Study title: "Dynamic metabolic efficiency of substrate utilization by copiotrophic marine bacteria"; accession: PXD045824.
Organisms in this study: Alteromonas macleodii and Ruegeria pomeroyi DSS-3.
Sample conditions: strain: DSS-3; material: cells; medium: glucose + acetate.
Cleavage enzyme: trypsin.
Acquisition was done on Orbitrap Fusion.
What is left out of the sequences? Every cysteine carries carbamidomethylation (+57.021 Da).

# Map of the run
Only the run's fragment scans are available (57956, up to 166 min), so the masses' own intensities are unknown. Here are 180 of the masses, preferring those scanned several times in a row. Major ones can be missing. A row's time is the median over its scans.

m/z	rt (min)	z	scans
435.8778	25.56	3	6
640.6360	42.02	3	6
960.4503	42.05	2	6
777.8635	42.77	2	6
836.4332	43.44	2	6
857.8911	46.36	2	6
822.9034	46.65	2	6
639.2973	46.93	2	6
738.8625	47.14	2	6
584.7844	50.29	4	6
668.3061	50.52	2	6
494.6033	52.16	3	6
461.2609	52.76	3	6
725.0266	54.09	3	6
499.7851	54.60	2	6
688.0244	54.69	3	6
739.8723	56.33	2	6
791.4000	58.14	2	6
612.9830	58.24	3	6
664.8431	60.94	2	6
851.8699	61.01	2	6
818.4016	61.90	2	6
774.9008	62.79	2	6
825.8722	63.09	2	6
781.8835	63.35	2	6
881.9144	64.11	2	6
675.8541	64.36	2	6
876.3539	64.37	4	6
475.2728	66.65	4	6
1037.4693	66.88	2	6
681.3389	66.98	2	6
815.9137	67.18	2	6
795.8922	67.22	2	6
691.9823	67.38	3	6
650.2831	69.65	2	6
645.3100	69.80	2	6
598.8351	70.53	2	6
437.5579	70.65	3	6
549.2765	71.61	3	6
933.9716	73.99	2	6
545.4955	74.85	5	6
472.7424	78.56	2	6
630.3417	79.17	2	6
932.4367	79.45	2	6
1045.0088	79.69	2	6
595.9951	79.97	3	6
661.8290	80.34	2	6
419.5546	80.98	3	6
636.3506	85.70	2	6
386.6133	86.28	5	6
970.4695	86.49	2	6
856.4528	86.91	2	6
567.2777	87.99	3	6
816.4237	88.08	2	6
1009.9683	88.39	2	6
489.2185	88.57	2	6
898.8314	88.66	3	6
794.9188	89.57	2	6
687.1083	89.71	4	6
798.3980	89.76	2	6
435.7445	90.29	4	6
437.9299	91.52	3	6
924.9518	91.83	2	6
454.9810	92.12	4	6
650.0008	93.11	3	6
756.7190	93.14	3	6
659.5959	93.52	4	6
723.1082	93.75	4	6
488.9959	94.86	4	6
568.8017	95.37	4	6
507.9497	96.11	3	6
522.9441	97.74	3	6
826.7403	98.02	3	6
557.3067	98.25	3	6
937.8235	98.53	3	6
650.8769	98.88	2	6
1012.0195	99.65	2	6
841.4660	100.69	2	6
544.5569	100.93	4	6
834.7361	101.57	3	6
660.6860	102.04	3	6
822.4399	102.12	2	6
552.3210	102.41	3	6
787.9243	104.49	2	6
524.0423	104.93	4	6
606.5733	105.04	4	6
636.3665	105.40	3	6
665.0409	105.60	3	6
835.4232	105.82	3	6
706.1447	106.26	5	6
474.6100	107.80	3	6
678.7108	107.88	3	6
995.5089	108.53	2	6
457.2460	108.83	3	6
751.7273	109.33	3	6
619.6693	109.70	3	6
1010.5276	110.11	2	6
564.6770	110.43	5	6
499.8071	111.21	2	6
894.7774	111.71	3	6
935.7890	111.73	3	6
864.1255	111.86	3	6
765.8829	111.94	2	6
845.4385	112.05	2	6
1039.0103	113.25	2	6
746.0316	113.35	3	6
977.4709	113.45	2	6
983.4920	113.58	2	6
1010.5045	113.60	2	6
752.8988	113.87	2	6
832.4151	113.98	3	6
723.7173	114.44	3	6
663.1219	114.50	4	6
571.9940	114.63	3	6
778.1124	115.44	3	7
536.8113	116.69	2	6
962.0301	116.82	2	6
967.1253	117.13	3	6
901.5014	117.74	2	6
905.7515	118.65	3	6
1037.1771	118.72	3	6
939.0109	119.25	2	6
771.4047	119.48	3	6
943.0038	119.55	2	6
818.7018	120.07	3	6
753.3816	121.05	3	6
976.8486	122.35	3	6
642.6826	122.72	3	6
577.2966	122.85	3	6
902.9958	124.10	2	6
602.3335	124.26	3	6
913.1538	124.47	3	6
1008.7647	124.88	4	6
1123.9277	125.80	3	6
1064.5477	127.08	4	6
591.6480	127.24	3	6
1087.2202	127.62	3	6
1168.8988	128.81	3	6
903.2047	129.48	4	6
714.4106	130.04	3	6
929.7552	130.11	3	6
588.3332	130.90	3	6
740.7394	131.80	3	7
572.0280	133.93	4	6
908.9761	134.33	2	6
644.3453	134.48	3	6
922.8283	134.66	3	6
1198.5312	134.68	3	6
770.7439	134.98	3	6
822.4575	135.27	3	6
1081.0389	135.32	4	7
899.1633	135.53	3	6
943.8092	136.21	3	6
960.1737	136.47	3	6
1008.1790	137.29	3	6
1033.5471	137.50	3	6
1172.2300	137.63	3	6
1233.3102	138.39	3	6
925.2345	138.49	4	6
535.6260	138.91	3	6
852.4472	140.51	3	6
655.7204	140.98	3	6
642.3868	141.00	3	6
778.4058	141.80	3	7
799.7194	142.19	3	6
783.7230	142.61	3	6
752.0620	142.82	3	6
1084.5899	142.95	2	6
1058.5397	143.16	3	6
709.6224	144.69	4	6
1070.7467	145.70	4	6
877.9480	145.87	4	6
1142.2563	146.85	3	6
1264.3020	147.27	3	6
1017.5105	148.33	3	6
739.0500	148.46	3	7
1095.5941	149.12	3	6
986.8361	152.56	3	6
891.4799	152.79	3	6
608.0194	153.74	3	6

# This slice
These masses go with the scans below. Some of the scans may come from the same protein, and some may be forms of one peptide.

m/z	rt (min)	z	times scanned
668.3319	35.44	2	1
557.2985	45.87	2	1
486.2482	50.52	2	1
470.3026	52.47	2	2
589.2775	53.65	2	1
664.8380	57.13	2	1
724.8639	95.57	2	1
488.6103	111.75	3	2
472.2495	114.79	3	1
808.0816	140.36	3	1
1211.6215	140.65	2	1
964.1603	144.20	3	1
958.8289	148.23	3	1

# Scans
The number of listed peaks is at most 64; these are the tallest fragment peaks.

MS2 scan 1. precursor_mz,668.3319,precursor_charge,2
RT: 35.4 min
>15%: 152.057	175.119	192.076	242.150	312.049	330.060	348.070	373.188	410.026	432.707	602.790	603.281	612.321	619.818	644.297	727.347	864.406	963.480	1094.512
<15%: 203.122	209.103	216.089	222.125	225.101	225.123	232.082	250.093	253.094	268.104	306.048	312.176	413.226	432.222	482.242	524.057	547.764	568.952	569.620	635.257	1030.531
First choice: IQMVHDAQTHR (99%)
Annotated peaks: {"175.12": "y1", "312.18": "y2", "413.23": "y3", "612.32": "y5", "727.35": "y6", "864.41": "y7", "432.71": "y7^2", "963.48": "y8", "482.24": "y8^2", "1094.51": "y9", "547.76": "y9^2", "242.15": "b2", "373.19": "b3", "602.79": "y10-18^2", "603.28": "y10-17^2", "225.12": "b2-17", "253.09": "int HD"}

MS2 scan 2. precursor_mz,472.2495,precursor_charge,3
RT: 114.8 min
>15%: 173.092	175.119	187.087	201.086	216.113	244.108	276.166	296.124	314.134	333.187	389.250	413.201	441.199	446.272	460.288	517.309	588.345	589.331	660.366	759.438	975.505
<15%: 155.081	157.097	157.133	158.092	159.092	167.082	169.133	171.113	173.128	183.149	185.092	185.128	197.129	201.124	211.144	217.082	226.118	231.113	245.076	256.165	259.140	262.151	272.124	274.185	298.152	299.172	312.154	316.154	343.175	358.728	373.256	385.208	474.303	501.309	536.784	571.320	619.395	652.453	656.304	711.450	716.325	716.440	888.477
First choice: GWVPSEVAEALTR (99%)
Annotated peaks: {"175.12": "y1", "276.17": "y2", "389.25": "y3", "460.29": "y4", "589.33": "y5", "660.37": "y6", "759.44": "y7", "888.48": "y8", "975.51": "y9", "536.78": "y10^2", "244.11": "b2", "343.18": "b3", "656.30": "b6", "158.09": "y1-17", "259.14": "y2-17", "571.32": "y5-18", "216.11": "a2", "157.10": "int PS-28", "157.13": "int AL-28", "167.08": "int PS-18", "169.13": "int VP-28", "171.11": "int VA", "173.09": "int AE-28", "185.09": "int PS", "185.13": "int AL", "197.13": "int VP", "201.09": "int AE", "217.08": "int SE", "272.12": "int AEA", "296.12": "int PSE-18", "314.13": "int PSE", "385.21": "int AEAL", "413.20": "int VPSE", "159.09": "imm. W"}
Another precursor seems to contribute: QFPVDEIAALASR/3 at m/z 472.92, with y2 262.15, y3 333.19, y4 446.27, y5 517.31, y6 588.35, b6 716.33

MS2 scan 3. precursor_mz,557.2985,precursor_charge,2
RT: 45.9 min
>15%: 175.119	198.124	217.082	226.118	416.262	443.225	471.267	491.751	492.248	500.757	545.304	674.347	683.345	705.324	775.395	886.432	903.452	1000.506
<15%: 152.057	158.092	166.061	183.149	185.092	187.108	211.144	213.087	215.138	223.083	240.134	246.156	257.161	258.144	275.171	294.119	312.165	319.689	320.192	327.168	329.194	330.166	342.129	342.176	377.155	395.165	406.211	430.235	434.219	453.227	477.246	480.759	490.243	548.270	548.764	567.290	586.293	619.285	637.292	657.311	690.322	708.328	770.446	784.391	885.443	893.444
First choice: IPQTEEGIAR (99%)
Annotated peaks: {"175.12": "y1", "246.16": "y2", "416.26": "y4", "545.30": "y5", "674.35": "y6", "775.40": "y7", "903.45": "y8", "1000.51": "y9", "500.76": "y9^2", "211.14": "b2", "158.09": "y1-17", "885.44": "y8-18", "886.43": "y8-17", "443.23": "y8-18^2", "491.75": "y9-18^2", "492.25": "y9-17^2", "183.15": "a2", "198.12": "int PQ-28", "226.12": "int PQ", "327.17": "int PQT"}

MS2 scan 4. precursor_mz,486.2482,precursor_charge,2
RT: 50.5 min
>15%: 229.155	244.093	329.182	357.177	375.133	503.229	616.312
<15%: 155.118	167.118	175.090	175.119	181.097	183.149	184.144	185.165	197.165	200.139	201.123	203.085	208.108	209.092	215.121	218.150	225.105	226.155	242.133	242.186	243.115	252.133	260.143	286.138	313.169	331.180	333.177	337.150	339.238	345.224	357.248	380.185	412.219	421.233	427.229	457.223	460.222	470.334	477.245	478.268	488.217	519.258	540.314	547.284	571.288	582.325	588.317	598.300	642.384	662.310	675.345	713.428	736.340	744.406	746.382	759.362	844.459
First choice: QPAGVWDAK (90%)
Annotated peaks: {"218.15": "y2", "333.18": "y3", "519.26": "y4", "675.35": "y6", "746.38": "y7", "200.14": "y2-18", "201.12": "y2-17", "208.11": "b2-18", "209.09": "b2-17", "337.15": "b4-17", "736.34": "b7-18", "477.25": "p-18^2"}
Another precursor seems to contribute: KMAGDIKPL/2 at m/z 486.78, with y2 229.16, b2 260.14, b3 331.18, y3 357.25, y4 470.33, b5 503.23, b6 616.31, y6 642.38, b7 744.41, y8 844.46

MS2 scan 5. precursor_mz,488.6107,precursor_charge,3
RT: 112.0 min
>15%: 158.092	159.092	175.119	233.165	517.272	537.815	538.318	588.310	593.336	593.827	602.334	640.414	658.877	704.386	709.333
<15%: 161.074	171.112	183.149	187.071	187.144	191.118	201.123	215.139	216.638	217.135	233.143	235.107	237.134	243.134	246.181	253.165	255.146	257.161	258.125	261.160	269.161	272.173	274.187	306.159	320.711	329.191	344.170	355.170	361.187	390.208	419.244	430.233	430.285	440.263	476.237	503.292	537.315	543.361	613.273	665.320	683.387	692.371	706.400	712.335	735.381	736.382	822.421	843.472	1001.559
First choice: FLETLRPFVWR (99%)
Annotated peaks: {"175.12": "y1", "704.39": "y5", "537.82": "y8^2", "602.33": "y9^2", "658.88": "y10^2", "261.16": "b2", "158.09": "y1-17", "344.17": "y2-17", "593.34": "y9-18^2", "593.83": "y9-17^2", "233.17": "a2", "187.14": "int TL-28", "215.14": "int TL", "243.13": "int LE", "159.09": "imm. W", "538.32": "y8^2 13C"}

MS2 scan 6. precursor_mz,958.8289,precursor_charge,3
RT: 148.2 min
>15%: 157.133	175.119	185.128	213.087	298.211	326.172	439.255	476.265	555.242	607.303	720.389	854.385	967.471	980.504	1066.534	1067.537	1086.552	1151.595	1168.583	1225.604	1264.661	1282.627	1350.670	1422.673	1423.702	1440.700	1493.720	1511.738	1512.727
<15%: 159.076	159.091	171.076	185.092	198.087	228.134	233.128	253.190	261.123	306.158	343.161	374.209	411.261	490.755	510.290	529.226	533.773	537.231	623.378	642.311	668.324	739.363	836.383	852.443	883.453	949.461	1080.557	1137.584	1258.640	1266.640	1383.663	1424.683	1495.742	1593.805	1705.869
First choice: ALLPDLGGDLADLVAGTGGTSPYLMGLMR (99%)
Annotated peaks: {"175.12": "y1", "306.16": "y2", "476.27": "y4", "607.30": "y5", "720.39": "y6", "883.45": "y7", "980.50": "y8", "490.76": "y8^2", "1067.54": "y9", "1168.58": "y10", "1225.60": "y11", "1282.63": "y12", "1383.66": "y13", "1440.70": "y14", "1511.74": "y15", "185.13": "b2", "298.21": "b3", "510.29": "b5", "623.38": "b6", "852.44": "b9", "1151.60": "b12", "1422.67": "y14-18", "1493.72": "y15-18", "1705.87": "y17-18", "157.13": "a2", "159.08": "int GT", "185.09": "int SP", "213.09": "int PD", "228.13": "int LGG", "233.13": "int PY-28", "261.12": "int PY", "326.17": "int LPD", "343.16": "int DLGG", "374.21": "int PYL", "439.26": "int LLPD", "555.24": "int PDLGGD"}

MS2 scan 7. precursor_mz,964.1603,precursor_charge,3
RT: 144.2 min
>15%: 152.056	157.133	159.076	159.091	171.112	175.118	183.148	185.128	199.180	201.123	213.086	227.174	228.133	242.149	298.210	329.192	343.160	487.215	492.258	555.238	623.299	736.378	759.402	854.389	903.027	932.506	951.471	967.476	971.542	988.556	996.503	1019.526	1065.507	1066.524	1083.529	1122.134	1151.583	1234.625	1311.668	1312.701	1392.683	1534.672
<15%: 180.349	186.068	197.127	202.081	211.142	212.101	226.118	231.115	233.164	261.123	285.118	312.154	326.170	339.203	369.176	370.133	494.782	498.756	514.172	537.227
Compared with scan 6, the neutral mass is about 15.99 Da heavier. Shared peaks include scan 6's b2, b3, b12 and y1. Moved by the same mass, divided by the ion's charge: scan 6's y4 to 492.26, y5 to 623.30, y6 to 736.38, y8 to 996.50, y8^2 to 498.76.
First choice: ALLPDLGGDLADLVAGTGGTSPYLMGLM[+15.9949]R (90%)
Annotated peaks: {"175.12": "y1", "492.26": "y4", "623.30": "y5", "312.15": "y5^2", "736.38": "y6", "996.50": "y8", "498.76": "y8^2", "1083.53": "y9", "185.13": "b2", "298.21": "b3", "1151.58": "b12", "1019.53": "y9-64", "1065.51": "y9-18", "1066.52": "y9-17", "1234.63": "y12-64", "1392.68": "y14-64", "157.13": "a2", "228.13": "int LGG", "326.17": "int LPD", "343.16": "int DLGG", "555.24": "int PDLGGD"}

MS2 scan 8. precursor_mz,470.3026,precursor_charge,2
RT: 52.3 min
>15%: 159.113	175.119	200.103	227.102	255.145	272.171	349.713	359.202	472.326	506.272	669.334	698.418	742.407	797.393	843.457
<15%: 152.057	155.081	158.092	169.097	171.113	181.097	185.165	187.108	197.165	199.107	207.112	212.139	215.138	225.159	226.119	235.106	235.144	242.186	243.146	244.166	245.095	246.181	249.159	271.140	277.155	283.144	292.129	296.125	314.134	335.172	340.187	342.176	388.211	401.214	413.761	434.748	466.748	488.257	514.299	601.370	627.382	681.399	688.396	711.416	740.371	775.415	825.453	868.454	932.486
First choice: LKPELLAR (99%)
Annotated peaks: {"175.12": "y1", "472.33": "y4", "601.37": "y5", "698.42": "y6", "349.71": "y6^2", "413.76": "y7^2", "242.19": "b2", "158.09": "y1-17", "681.40": "y6-17", "225.16": "b2-17", "340.19": "int PEL"}
Another precursor seems to contribute: AAGAYFSPR/2 at m/z 470.24, with b3 200.10, b4 271.14, y2 272.17, y3 359.20, y4 506.27, y5 669.33, y6 740.37, y7 797.39

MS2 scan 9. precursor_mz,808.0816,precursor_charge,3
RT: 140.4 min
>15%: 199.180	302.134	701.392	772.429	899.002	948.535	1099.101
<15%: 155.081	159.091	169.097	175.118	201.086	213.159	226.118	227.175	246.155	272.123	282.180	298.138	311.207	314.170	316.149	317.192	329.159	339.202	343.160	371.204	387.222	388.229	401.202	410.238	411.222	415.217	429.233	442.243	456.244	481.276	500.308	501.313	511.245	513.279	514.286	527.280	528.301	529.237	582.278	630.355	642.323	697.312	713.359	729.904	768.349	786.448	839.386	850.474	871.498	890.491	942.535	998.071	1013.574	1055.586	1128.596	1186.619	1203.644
First choice: AEAAWLAPALNDADAAVAAELAAAR (99%)
Annotated peaks: {"175.12": "y1", "246.16": "y2", "317.19": "y3", "388.23": "y4", "501.31": "y5", "630.36": "y6", "701.39": "y7", "772.43": "y8", "871.50": "y9", "942.54": "y10", "1013.57": "y11", "1128.60": "y12", "201.09": "b2", "272.12": "b3", "343.16": "b4", "529.24": "b5", "642.32": "b6", "713.36": "b7", "371.20": "y4-17", "282.18": "int LAP", "314.17": "int AEL", "329.16": "int AAW", "442.24": "int AAWL", "159.09": "imm. W"}

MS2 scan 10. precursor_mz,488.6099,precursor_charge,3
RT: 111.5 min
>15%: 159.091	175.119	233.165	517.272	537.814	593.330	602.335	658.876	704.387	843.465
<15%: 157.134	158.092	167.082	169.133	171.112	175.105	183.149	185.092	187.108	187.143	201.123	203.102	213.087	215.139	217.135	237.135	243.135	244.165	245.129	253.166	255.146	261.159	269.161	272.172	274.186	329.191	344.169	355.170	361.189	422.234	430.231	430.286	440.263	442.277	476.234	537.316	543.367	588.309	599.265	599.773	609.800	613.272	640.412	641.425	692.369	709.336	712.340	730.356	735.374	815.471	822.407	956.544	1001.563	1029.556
Same precursor as scan 5 and at about the same time. The peaks in common include that scan's b2, y1, y5, y8^2, y9^2 and y10^2.
First choice: FLETLRPFVWR (99%)
Annotated peaks: {"175.12": "y1", "704.39": "y5", "537.81": "y8^2", "602.34": "y9^2", "658.88": "y10^2", "261.16": "b2", "158.09": "y1-17", "344.17": "y2-17", "843.47": "y6-17", "422.23": "y6-17^2", "956.54": "y7-17", "593.33": "y9-18^2", "233.17": "a2", "187.14": "int TL-28", "215.14": "int TL", "217.14": "int PF-28", "243.14": "int LE", "245.13": "int PF", "159.09": "imm. W"}

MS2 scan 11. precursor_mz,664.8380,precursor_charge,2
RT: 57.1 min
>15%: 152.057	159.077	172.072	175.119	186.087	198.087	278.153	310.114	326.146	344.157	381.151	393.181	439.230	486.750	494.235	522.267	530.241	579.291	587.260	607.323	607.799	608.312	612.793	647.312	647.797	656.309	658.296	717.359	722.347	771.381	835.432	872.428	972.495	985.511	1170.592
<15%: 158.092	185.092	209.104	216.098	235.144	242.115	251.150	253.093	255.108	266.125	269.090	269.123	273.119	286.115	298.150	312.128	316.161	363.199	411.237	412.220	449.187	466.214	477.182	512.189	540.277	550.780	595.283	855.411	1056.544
First choice: GTGGALTIAGHDMK (99%)
Annotated peaks: {"278.15": "y2", "393.18": "y3", "530.24": "y4", "587.26": "y5", "658.30": "y6", "771.38": "y7", "872.43": "y8", "985.51": "y9", "1056.54": "y10", "1170.59": "y12", "159.08": "b2", "216.10": "b3", "273.12": "b4", "344.16": "b5", "198.09": "b3-18", "255.11": "b4-18", "326.15": "b5-18", "439.23": "b6-18", "540.28": "b7-18", "316.16": "a5", "186.09": "int GGA", "253.09": "int HD", "266.13": "int AGH", "310.11": "int GHD", "381.15": "int AGHD"}
Another precursor seems to contribute: NGGGAHLDLMTSR/2 at m/z 664.82, with b2 172.07, y1 175.12, b4 286.12, y3 363.20, y4 494.24, y5 607.32, y6 722.35, y7 835.43, y8 972.50

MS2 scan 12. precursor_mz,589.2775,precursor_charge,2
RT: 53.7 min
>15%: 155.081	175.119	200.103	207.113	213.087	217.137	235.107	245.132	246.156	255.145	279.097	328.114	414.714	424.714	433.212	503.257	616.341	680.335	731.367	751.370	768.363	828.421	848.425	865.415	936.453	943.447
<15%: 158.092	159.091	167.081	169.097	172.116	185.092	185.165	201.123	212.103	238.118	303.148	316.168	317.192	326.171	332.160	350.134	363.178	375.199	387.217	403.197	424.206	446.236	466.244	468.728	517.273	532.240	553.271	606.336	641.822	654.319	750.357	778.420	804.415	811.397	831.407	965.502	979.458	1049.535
First choice: AYDPDLGAEAR (99%)
Annotated peaks: {"175.12": "y1", "246.16": "y2", "375.20": "y3", "446.24": "y4", "503.26": "y5", "616.34": "y6", "731.37": "y7", "828.42": "y8", "414.71": "y8^2", "943.45": "y9", "235.11": "b2", "350.13": "b3", "158.09": "y1-17", "811.40": "y8-17", "207.11": "a2", "185.09": "int DP-28", "213.09": "int DP", "279.10": "int YD", "326.17": "int PDL", "328.11": "int DPD"}
Another precursor seems to contribute: AGAMPAYAEAAR/2 at m/z 589.78, with b3 200.10, y3 317.19, y5 517.27, y6 680.34, y7 751.37, y8 848.43

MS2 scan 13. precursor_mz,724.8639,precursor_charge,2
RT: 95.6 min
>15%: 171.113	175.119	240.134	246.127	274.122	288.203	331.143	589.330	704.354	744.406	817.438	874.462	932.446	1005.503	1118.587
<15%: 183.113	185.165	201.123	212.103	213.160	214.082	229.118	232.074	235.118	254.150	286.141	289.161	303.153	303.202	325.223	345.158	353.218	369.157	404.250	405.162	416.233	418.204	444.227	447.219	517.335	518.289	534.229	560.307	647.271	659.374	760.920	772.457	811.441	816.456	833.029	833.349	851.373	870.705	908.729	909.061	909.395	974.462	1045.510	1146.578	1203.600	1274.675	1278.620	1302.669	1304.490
First choice: VACLMGIDATELR (99%)
Annotated peaks: {"175.12": "y1", "288.20": "y2", "518.29": "y4", "589.33": "y5", "704.35": "y6", "817.44": "y7", "874.46": "y8", "1005.50": "y9", "1118.59": "y10", "1278.62": "y11", "171.11": "b2", "331.14": "b3", "444.23": "b4", "416.23": "a4", "201.12": "int ID-28", "229.12": "int ID", "232.07": "int AC", "246.13": "int CL-28", "274.12": "int CL", "286.14": "int GID", "345.16": "int ACL", "405.16": "int CLM"}

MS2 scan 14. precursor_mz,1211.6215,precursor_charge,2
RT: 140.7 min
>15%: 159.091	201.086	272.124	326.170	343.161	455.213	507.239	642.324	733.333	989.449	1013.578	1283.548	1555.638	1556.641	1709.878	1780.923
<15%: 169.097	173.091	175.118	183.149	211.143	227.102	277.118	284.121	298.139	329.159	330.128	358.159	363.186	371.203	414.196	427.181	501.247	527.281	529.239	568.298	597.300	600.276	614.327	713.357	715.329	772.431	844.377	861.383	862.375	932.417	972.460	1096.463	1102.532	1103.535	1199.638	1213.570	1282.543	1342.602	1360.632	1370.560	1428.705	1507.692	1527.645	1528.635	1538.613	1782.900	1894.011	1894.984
Same neutral mass as scan 9, in a different charge state and at about the same time. Recurring here: scan 9's b3, b4, b5, b6, b7, y1, y8 and y11.
First choice: AEAAWLAPALNDADAAVAAELAAAR (90%)
Annotated peaks: {"175.12": "y1", "772.43": "y8", "1013.58": "y11", "1199.64": "y13", "1428.71": "y15", "1709.88": "y18", "1780.92": "y19", "1894.01": "y20", "201.09": "b2", "272.12": "b3", "343.16": "b4", "529.24": "b5", "642.32": "b6", "713.36": "b7", "371.20": "y4-17", "173.09": "a2", "501.25": "a5", "614.33": "a6", "329.16": "int AAW", "414.20": "int ALND", "159.09": "imm. W"}
Another precursor seems to contribute: EADRFDQSFWSGEPLDELFEQIGAQPEGSSEK/3 at m/z 1210.21, with y3 363.19, y5 507.24, y7 733.33, y10 989.45, b9 1096.46, y11 1102.53, b10 1282.54, b13 1555.64

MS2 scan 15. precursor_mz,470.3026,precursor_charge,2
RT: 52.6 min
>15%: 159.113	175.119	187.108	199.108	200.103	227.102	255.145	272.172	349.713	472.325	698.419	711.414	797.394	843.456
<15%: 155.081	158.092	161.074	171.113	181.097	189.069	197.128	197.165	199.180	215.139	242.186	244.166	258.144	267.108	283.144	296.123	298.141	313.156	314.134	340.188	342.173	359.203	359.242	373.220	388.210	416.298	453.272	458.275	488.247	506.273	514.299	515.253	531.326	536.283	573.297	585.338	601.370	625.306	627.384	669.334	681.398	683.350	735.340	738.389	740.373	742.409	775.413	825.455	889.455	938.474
The same precursor as scan 8 and at about the same time. The peaks in common include that scan's b2, y1, y4, y5, y6 and y6^2.
First choice: LKPELLAR (99%)
Annotated peaks: {"175.12": "y1", "359.24": "y3", "472.33": "y4", "601.37": "y5", "698.42": "y6", "349.71": "y6^2", "242.19": "b2", "158.09": "y1-17", "681.40": "y6-17", "453.27": "int PELL"}
Another precursor seems to contribute: ELPEAEIHESPR/3 at m/z 469.57, with y2 272.17, b3 340.19, y3 359.20, y4 488.25, y5 625.31, y6 738.39, y8 938.47

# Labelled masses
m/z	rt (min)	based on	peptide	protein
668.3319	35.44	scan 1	IQMVHDAQTHR	glnE
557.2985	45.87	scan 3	IPQTEEGIAR	glnE
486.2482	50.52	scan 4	QPAGVWDAK	glnE
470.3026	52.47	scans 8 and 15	LKPELLAR	glnE
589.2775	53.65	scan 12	AYDPDLGAEAR	glnE
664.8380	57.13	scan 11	GTGGALTIAGHDMK	glnE
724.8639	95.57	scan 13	VACLMGIDATELR	glnE
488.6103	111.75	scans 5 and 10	FLETLRPFVWR	glnE
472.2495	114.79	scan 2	GWVPSEVAEALTR	glnE
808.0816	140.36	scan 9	AEAAWLAPALNDADAAVAAELAAAR	glnE
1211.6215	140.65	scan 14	AEAAWLAPALNDADAAVAAELAAAR	glnE
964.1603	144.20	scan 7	ALLPDLGGDLADLVAGTGGTSPYLMGLM[+15.9949]R	glnE
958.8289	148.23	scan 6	ALLPDLGGDLADLVAGTGGTSPYLMGLMR	glnE

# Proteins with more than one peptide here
- Scans 1, 2, 3, 4, 5, 6, 7, 8, 9, 10, 11, 12, 13, 14 and 15: 11 peptides of Glutamate-ammonia ligase adenylyltransferase (glnE, Q5LQG7). These scans cover residues 13-77, 273-283, 306-319, 362-374, 386-419, 481-488 and 802-810 of its 933 residues.